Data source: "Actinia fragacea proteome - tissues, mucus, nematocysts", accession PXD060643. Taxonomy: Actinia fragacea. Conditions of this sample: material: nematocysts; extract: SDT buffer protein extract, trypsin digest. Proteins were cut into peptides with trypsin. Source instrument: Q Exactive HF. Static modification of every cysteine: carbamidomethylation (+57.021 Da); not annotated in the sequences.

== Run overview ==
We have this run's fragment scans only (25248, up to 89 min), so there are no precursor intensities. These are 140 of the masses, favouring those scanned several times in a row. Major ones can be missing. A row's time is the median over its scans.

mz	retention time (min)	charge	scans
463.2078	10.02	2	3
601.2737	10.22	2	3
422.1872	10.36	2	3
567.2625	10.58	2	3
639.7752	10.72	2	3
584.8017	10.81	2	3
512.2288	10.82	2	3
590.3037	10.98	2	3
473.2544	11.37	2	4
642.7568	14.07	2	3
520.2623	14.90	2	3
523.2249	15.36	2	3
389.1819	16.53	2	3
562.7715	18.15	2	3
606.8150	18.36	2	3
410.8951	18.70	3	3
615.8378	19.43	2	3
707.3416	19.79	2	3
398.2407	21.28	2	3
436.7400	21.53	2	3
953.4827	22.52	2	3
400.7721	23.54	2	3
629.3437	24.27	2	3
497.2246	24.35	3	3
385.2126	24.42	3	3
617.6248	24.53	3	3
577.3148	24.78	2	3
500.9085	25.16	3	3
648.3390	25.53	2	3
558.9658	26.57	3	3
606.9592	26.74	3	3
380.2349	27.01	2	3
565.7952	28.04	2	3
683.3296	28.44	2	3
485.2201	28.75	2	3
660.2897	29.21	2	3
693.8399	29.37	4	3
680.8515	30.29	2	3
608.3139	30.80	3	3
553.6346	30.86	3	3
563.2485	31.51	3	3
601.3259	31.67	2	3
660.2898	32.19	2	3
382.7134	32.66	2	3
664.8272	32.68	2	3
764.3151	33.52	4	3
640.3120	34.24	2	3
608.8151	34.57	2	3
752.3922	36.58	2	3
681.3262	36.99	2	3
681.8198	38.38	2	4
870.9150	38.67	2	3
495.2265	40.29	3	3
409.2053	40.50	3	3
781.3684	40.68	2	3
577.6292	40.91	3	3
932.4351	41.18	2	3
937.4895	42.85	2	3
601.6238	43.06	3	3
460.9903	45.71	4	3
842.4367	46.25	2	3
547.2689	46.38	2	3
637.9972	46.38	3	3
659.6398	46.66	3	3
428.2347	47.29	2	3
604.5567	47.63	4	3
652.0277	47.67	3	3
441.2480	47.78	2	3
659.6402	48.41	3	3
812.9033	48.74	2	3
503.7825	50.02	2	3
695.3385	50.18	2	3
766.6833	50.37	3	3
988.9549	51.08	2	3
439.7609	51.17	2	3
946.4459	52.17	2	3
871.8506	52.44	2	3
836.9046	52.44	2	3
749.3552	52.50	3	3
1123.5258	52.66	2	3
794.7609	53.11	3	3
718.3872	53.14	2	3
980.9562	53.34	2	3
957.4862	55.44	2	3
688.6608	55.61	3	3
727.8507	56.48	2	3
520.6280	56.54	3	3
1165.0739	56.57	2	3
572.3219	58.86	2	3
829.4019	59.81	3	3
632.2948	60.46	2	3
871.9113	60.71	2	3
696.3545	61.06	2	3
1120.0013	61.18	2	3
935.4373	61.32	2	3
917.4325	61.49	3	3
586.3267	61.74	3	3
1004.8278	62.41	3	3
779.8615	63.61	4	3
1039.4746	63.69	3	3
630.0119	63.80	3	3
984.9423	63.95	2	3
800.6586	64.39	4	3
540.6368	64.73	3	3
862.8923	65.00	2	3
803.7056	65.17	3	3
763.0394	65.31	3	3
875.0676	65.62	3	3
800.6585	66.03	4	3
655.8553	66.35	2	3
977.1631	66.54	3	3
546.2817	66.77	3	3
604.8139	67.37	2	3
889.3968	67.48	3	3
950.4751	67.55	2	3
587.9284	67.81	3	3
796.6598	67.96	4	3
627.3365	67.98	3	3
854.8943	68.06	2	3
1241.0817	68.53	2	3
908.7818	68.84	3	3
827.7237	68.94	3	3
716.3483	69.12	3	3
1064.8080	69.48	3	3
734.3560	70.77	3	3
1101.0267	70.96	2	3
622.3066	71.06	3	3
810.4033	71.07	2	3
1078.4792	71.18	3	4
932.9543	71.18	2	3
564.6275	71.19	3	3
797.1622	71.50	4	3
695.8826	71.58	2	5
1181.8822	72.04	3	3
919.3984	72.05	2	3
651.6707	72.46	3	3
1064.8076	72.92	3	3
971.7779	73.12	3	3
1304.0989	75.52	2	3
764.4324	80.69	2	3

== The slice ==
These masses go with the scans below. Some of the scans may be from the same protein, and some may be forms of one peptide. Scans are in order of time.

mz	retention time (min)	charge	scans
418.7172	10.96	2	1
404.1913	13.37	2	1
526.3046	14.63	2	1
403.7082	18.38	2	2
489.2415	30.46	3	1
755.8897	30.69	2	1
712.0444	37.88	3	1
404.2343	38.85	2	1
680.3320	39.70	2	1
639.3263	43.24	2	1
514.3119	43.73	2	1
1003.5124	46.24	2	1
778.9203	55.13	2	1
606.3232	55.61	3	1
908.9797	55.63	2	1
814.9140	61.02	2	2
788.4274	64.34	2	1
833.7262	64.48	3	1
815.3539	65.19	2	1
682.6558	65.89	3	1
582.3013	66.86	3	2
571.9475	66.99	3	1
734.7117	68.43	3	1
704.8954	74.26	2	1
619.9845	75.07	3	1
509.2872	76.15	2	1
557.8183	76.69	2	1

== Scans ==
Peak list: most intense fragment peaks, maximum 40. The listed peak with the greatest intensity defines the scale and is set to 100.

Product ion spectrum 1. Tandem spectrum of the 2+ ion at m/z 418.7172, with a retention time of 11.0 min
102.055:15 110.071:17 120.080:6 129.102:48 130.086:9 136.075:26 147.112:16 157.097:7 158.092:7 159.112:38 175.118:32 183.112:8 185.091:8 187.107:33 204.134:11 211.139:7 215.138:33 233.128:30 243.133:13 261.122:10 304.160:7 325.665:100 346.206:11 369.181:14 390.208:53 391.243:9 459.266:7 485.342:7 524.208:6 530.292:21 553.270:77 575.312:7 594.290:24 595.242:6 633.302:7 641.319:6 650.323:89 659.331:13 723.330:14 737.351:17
Potential peptides:
* LETM[Oxidation]AAGK (prob. 85%)
Fragment ions: immonium E = 102.06; y1-H2O = 129.10; y1-NH3 = 130.09; y1 = 147.11; y2-NH3 = 187.11; y2 = 204.13; a2 = 215.14; b2 = 243.13; y4 = 346.21; y6-CH4SO = 530.29; y6 = 594.29; y7-CH4SO = 659.33; y7 = 723.33
Probably co-isolated: VSPYTNR, charge 2, m/z 418.72; its peaks: y1 = 175.12; y3 = 390.21; y4 = 553.27; y5 = 650.32; y6 = 737.35

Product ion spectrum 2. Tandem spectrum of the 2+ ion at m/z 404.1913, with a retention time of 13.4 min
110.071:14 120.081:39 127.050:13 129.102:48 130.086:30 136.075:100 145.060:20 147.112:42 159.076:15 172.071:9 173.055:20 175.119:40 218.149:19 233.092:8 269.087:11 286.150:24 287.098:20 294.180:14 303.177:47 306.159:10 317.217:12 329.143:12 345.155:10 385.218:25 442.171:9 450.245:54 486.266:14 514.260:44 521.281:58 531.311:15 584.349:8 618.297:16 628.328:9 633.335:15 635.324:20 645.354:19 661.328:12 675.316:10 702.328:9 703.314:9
Potential peptides:
* DGNAFQR (prob. 99%)
Fragment ions: immonium F = 120.08; a2 = 145.06; int GN = 172.07; b2 = 173.06; y1 = 175.12; b3-H2O = 269.09; y2-NH3 = 286.15; b3 = 287.10; y2 = 303.18; y3 = 450.25; y4 = 521.28; y5-NH3 = 618.30; y5 = 635.32; y6-NH3 = 675.32

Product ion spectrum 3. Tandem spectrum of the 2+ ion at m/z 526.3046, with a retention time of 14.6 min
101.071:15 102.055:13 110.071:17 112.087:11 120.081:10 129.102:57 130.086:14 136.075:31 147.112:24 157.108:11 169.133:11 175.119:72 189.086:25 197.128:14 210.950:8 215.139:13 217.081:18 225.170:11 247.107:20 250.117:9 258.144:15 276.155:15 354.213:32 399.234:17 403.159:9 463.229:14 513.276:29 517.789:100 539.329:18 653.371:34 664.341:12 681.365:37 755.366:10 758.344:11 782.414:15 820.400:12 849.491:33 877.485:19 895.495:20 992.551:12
Potential peptides:
* RLENPAPVR (prob. 99%)
Fragment ions: immonium E = 102.06; immonium R-NH3 = 112.09; y1-H2O = 157.11; int PV-CO = 169.13; y1 = 175.12; int PV = 197.13; y3-NH3 = 354.21; b3 = 399.23; b4 = 513.28; parent-NH3 2+ = 517.79; y5 = 539.33; y6 = 653.37; b6-NH3 = 664.34; b6 = 681.37; y7 = 782.41; a8 = 849.49; b8 = 877.49; y8 = 895.50

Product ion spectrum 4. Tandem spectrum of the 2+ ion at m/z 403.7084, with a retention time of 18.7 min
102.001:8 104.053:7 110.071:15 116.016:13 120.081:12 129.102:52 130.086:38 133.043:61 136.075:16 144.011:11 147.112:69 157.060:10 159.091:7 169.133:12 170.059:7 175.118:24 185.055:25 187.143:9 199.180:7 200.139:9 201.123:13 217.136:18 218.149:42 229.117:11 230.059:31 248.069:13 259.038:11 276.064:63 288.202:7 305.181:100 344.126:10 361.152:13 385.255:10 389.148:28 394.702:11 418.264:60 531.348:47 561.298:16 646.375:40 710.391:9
Potential peptides:
* CDIISAK (prob. 99%)
Fragment ions: y1-H2O = 129.10; y1-NH3 = 130.09; a1 = 133.04; y1 = 147.11; y2-H2O = 200.14; y2-NH3 = 201.12; y2 = 218.15; int DI = 229.12; a2 = 248.07; b2 = 276.06; y3 = 305.18; a3 = 361.15; b3 = 389.15; parent-H2O 2+ = 394.70; y4 = 418.26; y5 = 531.35; y6 = 646.38

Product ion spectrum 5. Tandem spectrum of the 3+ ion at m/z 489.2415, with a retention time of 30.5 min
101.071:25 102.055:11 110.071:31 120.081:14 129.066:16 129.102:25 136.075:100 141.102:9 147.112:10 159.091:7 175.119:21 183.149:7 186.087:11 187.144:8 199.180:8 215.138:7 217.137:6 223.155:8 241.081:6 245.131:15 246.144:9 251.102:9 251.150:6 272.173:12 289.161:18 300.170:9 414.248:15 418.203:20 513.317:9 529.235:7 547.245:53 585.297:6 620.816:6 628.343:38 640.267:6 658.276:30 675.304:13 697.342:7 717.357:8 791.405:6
Potential peptides:
* KWVVDYQEENR (prob. 99%)
Fragment ions: immonium Q = 101.07; immonium E = 102.06; immonium Y = 136.08; immonium W = 159.09; y1 = 175.12; y2 = 289.16; b3 = 414.25; y3 = 418.20; b4 = 513.32; y4-H2O = 529.24; y4 = 547.25; b5 = 628.34; y5-NH3 = 658.28; y5 = 675.30; b6 = 791.41

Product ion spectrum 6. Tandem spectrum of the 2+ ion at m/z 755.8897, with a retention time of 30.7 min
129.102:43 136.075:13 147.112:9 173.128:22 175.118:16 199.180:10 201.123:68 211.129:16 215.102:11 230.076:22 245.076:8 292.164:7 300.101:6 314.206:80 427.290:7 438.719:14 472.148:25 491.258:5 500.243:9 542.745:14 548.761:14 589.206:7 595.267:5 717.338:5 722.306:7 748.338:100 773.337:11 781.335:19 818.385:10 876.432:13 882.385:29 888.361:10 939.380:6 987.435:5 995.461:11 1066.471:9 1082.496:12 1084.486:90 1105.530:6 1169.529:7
Potential peptides:
* TVLIPVDGSEHSEK (prob. 99%)
Fragment ions: y1-H2O = 129.10; y1 = 147.11; a2 = 173.13; b2 = 201.12; b3 = 314.21; b4 = 427.29; y4 = 500.24; y10 2+ = 542.75; y7 = 773.34; y8 = 888.36; y9 = 987.44; y10-H2O = 1066.47; y10 = 1084.49
Probably co-isolated: VDESSLTGESDM[Oxidation]VK, charge 2, m/z 756.84; its peaks: b2 = 215.10; y7 = 781.34; y8 = 882.39; y9 = 995.46; y10 = 1082.50; y11 = 1169.53

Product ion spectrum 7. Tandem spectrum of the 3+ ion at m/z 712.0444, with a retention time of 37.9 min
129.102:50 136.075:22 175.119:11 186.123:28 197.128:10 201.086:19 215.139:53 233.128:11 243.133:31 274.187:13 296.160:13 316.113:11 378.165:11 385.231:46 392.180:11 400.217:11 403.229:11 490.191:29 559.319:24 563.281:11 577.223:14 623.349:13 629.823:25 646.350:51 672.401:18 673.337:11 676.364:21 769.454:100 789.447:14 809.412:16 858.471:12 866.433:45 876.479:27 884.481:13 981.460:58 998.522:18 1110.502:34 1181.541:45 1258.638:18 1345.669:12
Potential peptides: not identified

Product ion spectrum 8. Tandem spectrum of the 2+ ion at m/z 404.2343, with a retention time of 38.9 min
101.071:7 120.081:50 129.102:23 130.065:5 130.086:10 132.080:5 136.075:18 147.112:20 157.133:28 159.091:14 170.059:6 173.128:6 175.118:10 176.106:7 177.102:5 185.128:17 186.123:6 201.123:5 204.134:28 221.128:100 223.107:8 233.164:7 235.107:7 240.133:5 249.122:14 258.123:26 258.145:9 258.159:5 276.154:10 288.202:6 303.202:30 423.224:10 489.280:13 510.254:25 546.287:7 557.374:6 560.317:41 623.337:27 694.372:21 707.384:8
Potential peptides:
* LASLFEK (prob. 85%)
Fragment ions: immonium F = 120.08; y1-H2O = 129.10; y1-NH3 = 130.09; y1 = 147.11; a2 = 157.13; b2 = 185.13; y2-H2O = 258.15; y2 = 276.15; y3 = 423.22; y5 = 623.34; y6 = 694.37
Probably co-isolated: TFAWVGK, charge 2, m/z 404.72; its peaks: y2 = 204.13; b2 = 249.12; y3 = 303.20; y4 = 489.28; y5 = 560.32; y6 = 707.38

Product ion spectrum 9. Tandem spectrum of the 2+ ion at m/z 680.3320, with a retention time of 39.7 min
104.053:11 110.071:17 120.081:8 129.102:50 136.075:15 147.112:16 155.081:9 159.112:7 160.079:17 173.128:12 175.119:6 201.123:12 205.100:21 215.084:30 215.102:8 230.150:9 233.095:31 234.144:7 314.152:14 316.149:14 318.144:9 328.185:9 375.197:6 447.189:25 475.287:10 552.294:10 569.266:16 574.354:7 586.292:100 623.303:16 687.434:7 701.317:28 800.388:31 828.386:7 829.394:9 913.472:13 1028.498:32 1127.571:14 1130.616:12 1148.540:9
Potential peptides:
* MTVDIVDPNNNK (prob. 99%)
Fragment ions: immonium M = 104.05; y1-H2O = 129.10; y1 = 147.11; int TV-CO = 173.13; int TV = 201.12; a2 = 205.10; b2-H2O = 215.08; int VD = 215.10; b2 = 233.10; b3-H2O = 314.15; int TVD = 316.15; int VDI = 328.19; y3 = 375.20; b4 = 447.19; y5-NH3 = 569.27; y5 = 586.29; y6 = 701.32; y7 = 800.39; y8 = 913.47; y9 = 1028.50; y10 = 1127.57

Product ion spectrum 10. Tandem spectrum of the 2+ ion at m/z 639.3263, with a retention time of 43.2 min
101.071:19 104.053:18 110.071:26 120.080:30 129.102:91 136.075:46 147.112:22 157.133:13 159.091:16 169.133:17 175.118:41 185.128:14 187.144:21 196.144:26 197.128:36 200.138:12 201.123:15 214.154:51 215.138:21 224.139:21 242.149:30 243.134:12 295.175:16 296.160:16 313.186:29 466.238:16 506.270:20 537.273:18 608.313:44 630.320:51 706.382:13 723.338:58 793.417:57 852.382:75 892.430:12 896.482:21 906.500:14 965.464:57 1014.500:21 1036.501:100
Potential peptides:
* QLALEDAAAGYR (prob. 99%)
Fragment ions: a1 = 101.07; immonium Y = 136.08; int LA-CO = 157.13; y1 = 175.12; int LA = 185.13; a2 = 214.15; int LE-CO = 215.14; b2-H2O = 224.14; b2 = 242.15; int LE = 243.13; b3-H2O = 295.18; b3-NH3 = 296.16; b3 = 313.19; y4 = 466.24; y5 = 537.27; y6 = 608.31; parent-H2O 2+ = 630.32; y7 = 723.34; y8 = 852.38; y9 = 965.46; y10 = 1036.50

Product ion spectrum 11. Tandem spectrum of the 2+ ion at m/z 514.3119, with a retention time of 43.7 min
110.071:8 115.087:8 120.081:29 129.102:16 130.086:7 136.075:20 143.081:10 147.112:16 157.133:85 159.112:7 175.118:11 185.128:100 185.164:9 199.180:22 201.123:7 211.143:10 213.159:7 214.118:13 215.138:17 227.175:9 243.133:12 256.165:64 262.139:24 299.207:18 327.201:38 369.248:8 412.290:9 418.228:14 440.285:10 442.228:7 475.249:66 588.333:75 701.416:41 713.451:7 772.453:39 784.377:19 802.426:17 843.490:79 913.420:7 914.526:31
Potential peptides:
* LAAAILGGVDK (prob. 99%)
Fragment ions: int AA-CO = 115.09; y1-H2O = 129.10; y1-NH3 = 130.09; int AA = 143.08; y1 = 147.11; a2 = 157.13; b2 = 185.13; int IL-CO = 199.18; int AAA = 214.12; int IL = 227.18; b3 = 256.17; y2 = 262.14; a4 = 299.21; b4 = 327.20; int AAIL = 369.25; a5 = 412.29; y4 = 418.23; b5 = 440.29; y5 = 475.25; y6 = 588.33; y7 = 701.42; y8 = 772.45; y9 = 843.49; y10 = 914.53

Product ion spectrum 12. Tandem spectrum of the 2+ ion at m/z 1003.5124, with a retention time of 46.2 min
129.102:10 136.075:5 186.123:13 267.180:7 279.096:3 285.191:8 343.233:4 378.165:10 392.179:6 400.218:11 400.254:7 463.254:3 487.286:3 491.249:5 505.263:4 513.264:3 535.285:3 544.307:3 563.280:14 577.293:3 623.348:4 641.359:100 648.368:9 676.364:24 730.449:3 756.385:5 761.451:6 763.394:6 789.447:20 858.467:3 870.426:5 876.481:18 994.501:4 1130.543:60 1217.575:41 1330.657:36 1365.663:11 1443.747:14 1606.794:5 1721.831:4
Potential peptides: unassigned

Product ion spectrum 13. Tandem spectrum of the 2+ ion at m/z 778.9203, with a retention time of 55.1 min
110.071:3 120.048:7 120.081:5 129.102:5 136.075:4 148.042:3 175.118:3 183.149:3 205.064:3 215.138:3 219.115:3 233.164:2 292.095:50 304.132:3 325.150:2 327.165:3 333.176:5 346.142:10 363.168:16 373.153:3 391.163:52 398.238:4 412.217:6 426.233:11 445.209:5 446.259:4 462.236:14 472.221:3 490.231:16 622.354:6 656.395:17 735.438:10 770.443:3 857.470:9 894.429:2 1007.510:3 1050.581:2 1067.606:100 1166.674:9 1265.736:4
Potential peptides:
* SGM[Oxidation]VVPISNPLIGEK (prob. 99%)
Fragment ions: y1-H2O = 129.10; int GM[Oxidation] = 205.06; b3 = 292.10; int GM[Oxidation]V = 304.13; b4-CH4SO = 327.17; y3 = 333.18; a4 = 363.17; b4-H2O = 373.15; b4 = 391.16; int PISN = 412.22; b5-CH4SO = 426.23; y4 = 446.26; a5 = 462.24; b5-H2O = 472.22; b5 = 490.23; int PISNPL = 622.35; y6 = 656.40; y7 = 770.44; y8 = 857.47; y10-NH3 = 1050.58; y10 = 1067.61; y11 = 1166.67; y12 = 1265.74

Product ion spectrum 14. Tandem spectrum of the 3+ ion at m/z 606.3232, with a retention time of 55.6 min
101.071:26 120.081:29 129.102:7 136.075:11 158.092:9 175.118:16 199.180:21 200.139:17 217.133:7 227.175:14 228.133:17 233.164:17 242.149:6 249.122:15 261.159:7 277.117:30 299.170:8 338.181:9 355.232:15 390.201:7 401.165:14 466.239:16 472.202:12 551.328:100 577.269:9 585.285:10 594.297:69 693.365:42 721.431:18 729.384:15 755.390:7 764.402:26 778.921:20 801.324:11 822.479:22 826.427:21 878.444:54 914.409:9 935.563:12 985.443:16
Potential peptides:
* LLQPTSDAINAVQQYR (prob. 99%)
Fragment ions: immonium Q = 101.07; immonium Y = 136.08; y1-NH3 = 158.09; y1 = 175.12; a2 = 199.18; b2 = 227.18; int LQ = 242.15; y2 = 338.18; b3 = 355.23; int PTSD = 401.17; y3 = 466.24; int PTSDA = 472.20; y4-NH3 = 577.27; int PTSDAI = 585.29; y4 = 594.30; y5 = 693.37; b7 = 755.39; y6 = 764.40; b8 = 826.43; y7 = 878.44
Probably co-isolated: NLALFCDTMK, charge 2, m/z 606.79; its peaks: b2 = 228.13; b3 = 299.17; y6 = 801.32; y7 = 914.41; y8 = 985.44

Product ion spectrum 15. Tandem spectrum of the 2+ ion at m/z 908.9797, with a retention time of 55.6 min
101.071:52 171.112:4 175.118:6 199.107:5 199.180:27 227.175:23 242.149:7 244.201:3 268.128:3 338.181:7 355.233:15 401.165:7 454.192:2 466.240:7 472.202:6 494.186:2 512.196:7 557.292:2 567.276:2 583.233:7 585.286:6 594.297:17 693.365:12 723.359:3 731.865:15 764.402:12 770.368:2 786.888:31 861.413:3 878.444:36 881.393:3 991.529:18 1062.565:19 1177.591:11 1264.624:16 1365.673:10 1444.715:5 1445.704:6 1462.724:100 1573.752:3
Same neutral mass as scan 14, in a different charge state and at about the same time. Recurring here: that scan's b3, y1, y2, y3, y4, y5, y6 and y7.
Potential peptides:
* LLQPTSDAINAVQQYR (prob. 99%)
Fragment ions: immonium Q = 101.07; int AV = 171.11; y1 = 175.12; int PT = 199.11; a2 = 199.18; b2 = 227.18; int LQ = 242.15; y2 = 338.18; b3 = 355.23; int PTSD = 401.17; y3 = 466.24; int PTSDA = 472.20; int PTSDAI = 585.29; y4 = 594.30; y5 = 693.37; y13-NH3 2+ = 723.36; y13 2+ = 731.87; y6 = 764.40; y14-H2O 2+ = 786.89; y7-NH3 = 861.41; y7 = 878.44; y8 = 991.53; y9 = 1062.57; y10 = 1177.59; y11 = 1264.62; y12 = 1365.67; y13-H2O = 1444.72; y13-NH3 = 1445.70; y13 = 1462.72; y14-NH3 = 1573.75

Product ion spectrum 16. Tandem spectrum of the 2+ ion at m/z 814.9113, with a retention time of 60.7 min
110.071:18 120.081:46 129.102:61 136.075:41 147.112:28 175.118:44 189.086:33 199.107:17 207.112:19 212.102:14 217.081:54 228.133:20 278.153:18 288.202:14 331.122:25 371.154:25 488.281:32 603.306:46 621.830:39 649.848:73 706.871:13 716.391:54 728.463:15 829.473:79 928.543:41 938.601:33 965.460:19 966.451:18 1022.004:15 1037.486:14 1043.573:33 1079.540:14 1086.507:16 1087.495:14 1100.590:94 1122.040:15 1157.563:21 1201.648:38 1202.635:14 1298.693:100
Potential peptides:
* SENPTGDVLLDEALR (prob. 99%)
Fragment ions: y1 = 175.12; a2 = 189.09; int PT = 199.11; int NP = 212.10; b2 = 217.08; y2 = 288.20; b3 = 331.12; int PTGD = 371.15; y4 = 488.28; y5 = 603.31; y12 2+ = 649.85; y13 2+ = 706.87; y6 = 716.39; y7 = 829.47; y8 = 928.54; y9 = 1043.57; y10 = 1100.59; y11 = 1201.65; y12 = 1298.69

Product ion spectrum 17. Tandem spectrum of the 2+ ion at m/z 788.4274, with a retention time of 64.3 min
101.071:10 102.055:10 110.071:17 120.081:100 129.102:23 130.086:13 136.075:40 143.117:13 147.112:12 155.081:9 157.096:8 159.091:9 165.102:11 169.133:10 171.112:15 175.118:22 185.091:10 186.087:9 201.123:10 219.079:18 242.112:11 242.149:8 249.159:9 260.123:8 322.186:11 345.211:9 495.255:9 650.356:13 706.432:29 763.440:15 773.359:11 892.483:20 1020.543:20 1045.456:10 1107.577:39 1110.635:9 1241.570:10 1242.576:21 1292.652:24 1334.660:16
Potential peptides:
* LGIGQSQELNTLFR (prob. 99%)
Fragment ions: immonium Q = 101.07; immonium E = 102.06; immonium F = 120.08; a2 = 143.12; b2 = 171.11; y1 = 175.12; int GQ = 186.09; y2 = 322.19; y5 = 650.36; y6 = 763.44; y7 = 892.48; y8 = 1020.54; y9 = 1107.58; y11 = 1292.65

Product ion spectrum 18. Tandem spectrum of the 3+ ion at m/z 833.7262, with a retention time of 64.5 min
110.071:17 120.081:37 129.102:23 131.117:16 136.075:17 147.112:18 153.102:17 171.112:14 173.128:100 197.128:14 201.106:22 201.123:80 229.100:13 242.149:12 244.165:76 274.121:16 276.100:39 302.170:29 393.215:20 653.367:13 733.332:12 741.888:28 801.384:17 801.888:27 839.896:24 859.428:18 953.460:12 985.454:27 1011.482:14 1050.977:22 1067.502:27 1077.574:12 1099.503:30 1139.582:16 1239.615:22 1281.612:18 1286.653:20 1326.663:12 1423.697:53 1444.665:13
Potential peptides:
* SITPM[Oxidation]GAFPHYGNVNEDFIM[Oxidation]VK (prob. 90%)
Fragment ions: immonium H = 110.07; immonium F = 120.08; y1-H2O = 129.10; immonium Y = 136.08; y1 = 147.11; a2 = 173.13; b2 = 201.12; int M[Oxidation]GA = 276.10; b3 = 302.17; y3 = 393.22; y5 = 653.37; y19 3+ = 733.33; y14 2+ = 839.90; y8 = 1011.48; y18 2+ = 1050.98; y19-CH4SO 2+ = 1067.50; y19 2+ = 1099.50; y11 = 1281.61; y12 = 1444.67

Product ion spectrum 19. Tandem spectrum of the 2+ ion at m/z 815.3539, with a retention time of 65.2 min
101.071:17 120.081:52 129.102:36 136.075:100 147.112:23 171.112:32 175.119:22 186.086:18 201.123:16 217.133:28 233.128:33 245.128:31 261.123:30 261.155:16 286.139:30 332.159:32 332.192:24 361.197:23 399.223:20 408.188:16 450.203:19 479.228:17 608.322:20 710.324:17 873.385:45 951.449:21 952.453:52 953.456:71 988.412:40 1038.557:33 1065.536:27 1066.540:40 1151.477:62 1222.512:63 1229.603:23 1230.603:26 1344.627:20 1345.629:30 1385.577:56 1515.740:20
Potential peptides:
* FPYAYDYYGEWR (prob. 99%)
Fragment ions: immonium F = 120.08; immonium Y = 136.08; y1 = 175.12; a2 = 217.13; int PY-CO = 233.13; b2 = 245.13; int PY = 261.12; int PYA = 332.16; y2 = 361.20; b3 = 408.19; b4 = 479.23; y5 = 710.32; y6 = 873.39; y7 = 988.41; y8 = 1151.48; y9 = 1222.51; y10 = 1385.58

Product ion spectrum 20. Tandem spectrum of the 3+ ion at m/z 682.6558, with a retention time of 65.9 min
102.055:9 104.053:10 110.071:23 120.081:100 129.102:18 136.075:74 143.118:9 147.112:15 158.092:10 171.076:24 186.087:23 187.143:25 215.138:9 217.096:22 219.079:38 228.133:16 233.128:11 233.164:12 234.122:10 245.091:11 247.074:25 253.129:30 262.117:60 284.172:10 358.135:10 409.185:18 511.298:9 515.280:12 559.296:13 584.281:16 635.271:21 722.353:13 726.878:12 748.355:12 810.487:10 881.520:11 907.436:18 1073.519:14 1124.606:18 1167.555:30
Potential peptides:
* FNFLNAGDPYNAYFQHK (prob. 99%)
Fragment ions: immonium H = 110.07; immonium F = 120.08; y1-H2O = 129.10; immonium Y = 136.08; y1 = 147.11; int NA-CO = 158.09; int NA = 186.09; int LN = 228.13; a2 = 234.12; b2-NH3 = 245.09; b2 = 262.12; y2 = 284.17; int NAGD = 358.14; b3 = 409.19; y4 = 559.30; y9 2+ = 584.28; y5 = 722.35; y7 = 907.44; y9 = 1167.56

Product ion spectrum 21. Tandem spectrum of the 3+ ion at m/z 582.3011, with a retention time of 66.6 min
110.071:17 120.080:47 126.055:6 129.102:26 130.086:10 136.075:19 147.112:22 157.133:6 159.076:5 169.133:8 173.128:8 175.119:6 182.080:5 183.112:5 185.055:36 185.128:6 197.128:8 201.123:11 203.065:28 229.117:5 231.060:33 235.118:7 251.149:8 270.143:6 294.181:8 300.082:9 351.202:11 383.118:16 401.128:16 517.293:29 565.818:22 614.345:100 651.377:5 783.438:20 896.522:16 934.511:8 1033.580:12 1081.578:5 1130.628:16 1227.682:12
Potential peptides:
* DDSTVPPHLTAFIGFK (prob. 99%)
Fragment ions: immonium H = 110.07; immonium F = 120.08; y1-H2O = 129.10; y1-NH3 = 130.09; y1 = 147.11; int VP-CO = 169.13; int TV-CO = 173.13; int TV-H2O = 183.11; int VP = 197.13; int TV = 201.12; a2 = 203.07; b2 = 231.06; int PH = 235.12; int HL = 251.15; y2 = 294.18; b3-H2O = 300.08; y3 = 351.20; b4-H2O = 401.13; y9 2+ = 517.29; y10 2+ = 565.82; y11 2+ = 614.35; y7 = 783.44; y8 = 896.52; y9 = 1033.58; y10 = 1130.63; y11 = 1227.68

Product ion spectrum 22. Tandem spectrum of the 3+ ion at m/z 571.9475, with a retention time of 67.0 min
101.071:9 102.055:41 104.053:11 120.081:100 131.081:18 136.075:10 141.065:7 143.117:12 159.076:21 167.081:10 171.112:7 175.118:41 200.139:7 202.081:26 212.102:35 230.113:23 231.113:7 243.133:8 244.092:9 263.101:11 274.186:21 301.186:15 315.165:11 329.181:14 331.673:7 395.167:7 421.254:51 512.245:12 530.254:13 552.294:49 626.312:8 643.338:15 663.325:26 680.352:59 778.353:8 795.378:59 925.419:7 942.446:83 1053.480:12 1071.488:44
Potential peptides:
* ASAVSNIEFDQMFVR (prob. 99%)
Fragment ions: immonium Q = 101.07; immonium E = 102.06; immonium M = 104.05; immonium F = 120.08; a2 = 131.08; b2-H2O = 141.07; int AV-CO = 143.12; b2 = 159.08; int AV = 171.11; y1 = 175.12; int SN = 202.08; b3-H2O = 212.10; b3 = 230.11; int IE = 243.13; int DQ = 244.09; int FD = 263.10; y2 = 274.19; a4 = 301.19; int SNI = 315.17; b4 = 329.18; y3 = 421.25; b6-H2O = 512.25; b6 = 530.25; y4 = 552.29; b7-NH3 = 626.31; b7 = 643.34; y5-NH3 = 663.33; y5 = 680.35; y6-NH3 = 778.35; y6 = 795.38; y7-NH3 = 925.42; y7 = 942.45; y8-H2O = 1053.48; y8 = 1071.49

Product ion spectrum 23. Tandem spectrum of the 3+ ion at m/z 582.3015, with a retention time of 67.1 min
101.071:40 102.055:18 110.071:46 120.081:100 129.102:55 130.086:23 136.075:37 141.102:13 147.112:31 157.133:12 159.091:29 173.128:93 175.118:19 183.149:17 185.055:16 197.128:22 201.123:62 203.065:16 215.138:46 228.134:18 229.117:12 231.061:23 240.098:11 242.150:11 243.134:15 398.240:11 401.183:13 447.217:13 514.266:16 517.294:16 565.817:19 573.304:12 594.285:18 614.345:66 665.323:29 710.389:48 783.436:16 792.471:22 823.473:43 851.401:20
The same precursor as scan 21. Recurring here: scan 21's b2, y1, y7, y9 2+, y10 2+ and y11 2+.
Potential peptides:
* DDSTVPPHLTAFIGFK (prob. 90%)
Fragment ions: immonium H = 110.07; immonium F = 120.08; y1-H2O = 129.10; y1-NH3 = 130.09; y1 = 147.11; a2 = 203.07; b2 = 231.06; y9 2+ = 517.29; y10 2+ = 565.82; y11 2+ = 614.35; y7 = 783.44

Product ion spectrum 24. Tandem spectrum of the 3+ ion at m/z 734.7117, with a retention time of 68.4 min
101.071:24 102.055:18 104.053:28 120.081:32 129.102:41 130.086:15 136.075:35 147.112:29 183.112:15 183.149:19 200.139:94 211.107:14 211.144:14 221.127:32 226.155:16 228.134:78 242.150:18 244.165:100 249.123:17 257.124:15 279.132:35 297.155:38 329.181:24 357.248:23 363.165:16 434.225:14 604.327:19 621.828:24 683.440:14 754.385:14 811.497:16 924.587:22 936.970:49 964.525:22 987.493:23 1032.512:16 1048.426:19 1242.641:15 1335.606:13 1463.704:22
Potential peptides:
* TFNVDNNNEMVLQQVVIPK (prob. 99%)
Fragment ions: immonium Q = 101.07; immonium E = 102.06; immonium M = 104.05; immonium F = 120.08; y1-H2O = 129.10; y1-NH3 = 130.09; y1 = 147.11; a2 = 221.13; y2-H2O = 226.16; y2 = 244.17; b2 = 249.12; y3 = 357.25; b3 = 363.17; y6 = 683.44; y7 = 811.50; y8 = 924.59; b9 = 1048.43

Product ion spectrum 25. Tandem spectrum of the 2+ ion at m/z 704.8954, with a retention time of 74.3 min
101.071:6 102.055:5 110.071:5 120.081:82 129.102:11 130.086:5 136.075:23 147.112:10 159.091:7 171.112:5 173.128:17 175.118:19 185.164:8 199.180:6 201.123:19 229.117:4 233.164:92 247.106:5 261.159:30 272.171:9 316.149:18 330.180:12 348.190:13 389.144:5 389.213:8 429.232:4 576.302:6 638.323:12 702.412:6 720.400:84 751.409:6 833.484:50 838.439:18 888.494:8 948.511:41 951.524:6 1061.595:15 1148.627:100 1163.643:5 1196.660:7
Potential peptides:
* FISLDLPYSVVR (prob. 99%)
Fragment ions: immonium F = 120.08; immonium Y = 136.08; int IS-CO = 173.13; y1 = 175.12; int IS = 201.12; int LD = 229.12; a2 = 233.16; b2 = 261.16; int SLD = 316.15; b3-H2O = 330.18; b3 = 348.19; int ISLD = 429.23; b5 = 576.30; y6 = 720.40; y7 = 833.48; y8 = 948.51; y9 = 1061.60; y10 = 1148.63

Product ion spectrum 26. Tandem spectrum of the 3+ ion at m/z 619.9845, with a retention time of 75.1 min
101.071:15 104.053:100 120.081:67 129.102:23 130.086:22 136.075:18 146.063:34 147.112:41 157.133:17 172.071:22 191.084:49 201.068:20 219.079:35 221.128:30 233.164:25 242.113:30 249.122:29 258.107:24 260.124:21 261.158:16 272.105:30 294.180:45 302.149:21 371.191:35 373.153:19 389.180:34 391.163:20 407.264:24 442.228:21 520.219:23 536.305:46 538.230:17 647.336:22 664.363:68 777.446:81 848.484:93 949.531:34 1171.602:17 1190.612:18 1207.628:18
Potential peptides: no reliable match

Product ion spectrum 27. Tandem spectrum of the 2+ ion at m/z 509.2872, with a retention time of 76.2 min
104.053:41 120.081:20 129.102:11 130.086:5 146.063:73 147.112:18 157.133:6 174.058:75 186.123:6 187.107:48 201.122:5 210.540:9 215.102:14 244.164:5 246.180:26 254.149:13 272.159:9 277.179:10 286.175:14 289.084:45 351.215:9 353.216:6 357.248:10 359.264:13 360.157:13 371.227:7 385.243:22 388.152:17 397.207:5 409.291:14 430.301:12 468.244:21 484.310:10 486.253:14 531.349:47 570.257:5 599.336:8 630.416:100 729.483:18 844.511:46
Potential peptides:
* [Acetyl]-MDVVTAIVK (prob. 99%)
Fragment ions: immonium M = 104.05; y1-H2O = 129.10; y1-NH3 = 130.09; a1 = 146.06; y1 = 147.11; b1 = 174.06; int DV-CO = 187.11; int VT = 201.12; int DV = 215.10; y2 = 246.18; int VTA-H2O = 254.15; int VTA = 272.16; int TAI = 286.18; b2 = 289.08; y3 = 359.26; a3 = 360.16; int VVTA = 371.23; int VTAI = 385.24; b3 = 388.15; y4 = 430.30; y5 = 531.35; b5-H2O = 570.26; y6 = 630.42; y7 = 729.48; y8 = 844.51

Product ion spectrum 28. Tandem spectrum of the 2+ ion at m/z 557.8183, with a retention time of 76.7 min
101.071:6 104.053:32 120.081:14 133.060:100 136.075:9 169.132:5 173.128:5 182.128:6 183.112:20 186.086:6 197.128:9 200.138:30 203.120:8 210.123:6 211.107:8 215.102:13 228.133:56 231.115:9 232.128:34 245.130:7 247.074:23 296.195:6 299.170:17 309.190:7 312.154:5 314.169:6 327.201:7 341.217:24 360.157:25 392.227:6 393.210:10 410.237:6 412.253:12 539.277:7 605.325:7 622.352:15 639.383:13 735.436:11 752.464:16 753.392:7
Potential peptides:
* LNLLANLMVN (prob. 99%)
Fragment ions: immonium M = 104.05; y1 = 133.06; int AN = 186.09; a2 = 200.14; int MV-CO = 203.12; b2-H2O = 210.12; b2-NH3 = 211.11; y2-NH3 = 215.10; b2 = 228.13; int MV = 231.12; y2 = 232.13; int LM = 245.13; int LAN = 299.17; b3 = 341.22; int NLLA = 412.25; b6-NH3 = 622.35; b6 = 639.38; b7-NH3 = 735.44; b7 = 752.46

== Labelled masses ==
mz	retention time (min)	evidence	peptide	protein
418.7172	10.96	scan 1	LETM[Oxidation]AAGK	Adenylyl cyclase-associated protein (A0A6P8HGA7)
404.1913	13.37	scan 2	DGNAFQR	Uncharacterized protein LOC116296163 isoform X1 (A0A6P8I4Z4)
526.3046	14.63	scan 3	RLENPAPVR	60S ribosomal protein L3-like (A0A6P8HIE7)
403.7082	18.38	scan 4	CDIISAK	Adenylyl cyclase-associated protein (A0A6P8HGA7)
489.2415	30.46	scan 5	KWVVDYQEENR	Adenylyl cyclase-associated protein (A0A6P8HGA7)
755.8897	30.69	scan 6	TVLIPVDGSEHSEK	Uncharacterized protein LOC116296727 isoform X1 (A0A6P8HZE4)
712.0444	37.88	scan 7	unlabelled	-
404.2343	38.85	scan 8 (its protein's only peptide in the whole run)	LASLFEK	Endothelin-converting enzyme 1-like isoform X1 (A0A6P8HWF2) (rests on one peptide)
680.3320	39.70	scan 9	MTVDIVDPNNNK	CD109 antigen (A0A6P8I7L3)
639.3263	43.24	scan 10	QLALEDAAAGYR	La-related protein 1B-like (A0A6P8HJB4)
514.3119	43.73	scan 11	LAAAILGGVDK	rRNA 2'-O-methyltransferase fibrillarin (A0A6P8I952)
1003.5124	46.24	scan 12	unlabelled	-
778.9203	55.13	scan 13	SGM[Oxidation]VVPISNPLIGEK	Uncharacterized protein LOC116296163 isoform X1 (A0A6P8I4Z4)
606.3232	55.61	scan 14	LLQPTSDAINAVQQYR	Adenylyl cyclase-associated protein (A0A6P8HGA7)
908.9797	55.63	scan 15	LLQPTSDAINAVQQYR	Adenylyl cyclase-associated protein (A0A6P8HGA7)
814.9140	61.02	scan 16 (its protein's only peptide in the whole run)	SENPTGDVLLDEALR	Golgi phosphoprotein 3-like (A0A6P8HRD2) (rests on one peptide)
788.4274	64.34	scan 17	LGIGQSQELNTLFR	La-related protein 1B-like (A0A6P8HJB4)
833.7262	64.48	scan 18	SITPM[Oxidation]GAFPHYGNVNEDFIM[Oxidation]VK	60S ribosomal protein L3-like (A0A6P8HIE7)
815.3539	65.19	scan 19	FPYAYDYYGEWR	Uncharacterized protein LOC116296727 isoform X1 (A0A6P8HZE4)
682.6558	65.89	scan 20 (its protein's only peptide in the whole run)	FNFLNAGDPYNAYFQHK	Splicing factor 3A subunit 1 (A0A6P8HPL6) (rests on one peptide)
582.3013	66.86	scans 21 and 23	DDSTVPPHLTAFIGFK	60S ribosomal protein L3-like (A0A6P8HIE7)
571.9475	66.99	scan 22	ASAVSNIEFDQMFVR	Uncharacterized protein LOC116296163 isoform X1 (A0A6P8I4Z4)
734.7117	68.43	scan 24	TFNVDNNNEMVLQQVVIPK	CD109 antigen (A0A6P8I7L3)
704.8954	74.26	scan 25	FISLDLPYSVVR	CD109 antigen (A0A6P8I7L3)
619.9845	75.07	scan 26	unlabelled	-
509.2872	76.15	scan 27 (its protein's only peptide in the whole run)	[Acetyl]-MDVVTAIVK	Peroxisomal membrane protein 11A-like (A0A6P8IBB4) (rests on one peptide)
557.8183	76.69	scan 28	LNLLANLMVN	Uncharacterized protein LOC116296163 isoform X1 (A0A6P8I4Z4)

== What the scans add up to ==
- Scans 1, 4, 5, 14 and 15: 4 peptides of Adenylyl cyclase-associated protein (LOC116292297, A0A6P8HGA7, Actinia tenebrosa). These scans cover residues 19-26, 96-111, 316-326 and 414-420 of its 461 residues.
- Scans 2, 13, 22 and 28: 4 peptides of Uncharacterized protein LOC116296163 isoform X1 (LOC116296163, A0A6P8I4Z4, Actinia tenebrosa). These scans cover residues 682-696, 701-715, 775-781 and 885-894 of its 894 residues.
- Scans 3, 18, 21 and 23: 3 peptides of 60S ribosomal protein L3-like (LOC116289539, A0A6P8HIE7, Actinia tenebrosa). These scans cover residues 35-50, 201-209 and 314-335 of its 406 residues.
- Scans 6 and 19: 2 peptides of Uncharacterized protein LOC116296727 isoform X1 (LOC116296727, A0A6P8HZE4, Actinia tenebrosa). These scans cover residues 5-18 and 50-61 of its 176 residues.
- Scans 9, 24 and 25: 3 peptides of CD109 antigen (LOC116299474, A0A6P8I7L3, Actinia tenebrosa). These scans cover residues 160-171, 771-782 and 1256-1274 of its 1492 residues.
- Scans 10 and 17: 2 peptides of La-related protein 1B-like (LOC116291868, A0A6P8HJB4, Actinia tenebrosa). These scans cover residues 830-843 and 863-874 of its 1206 residues.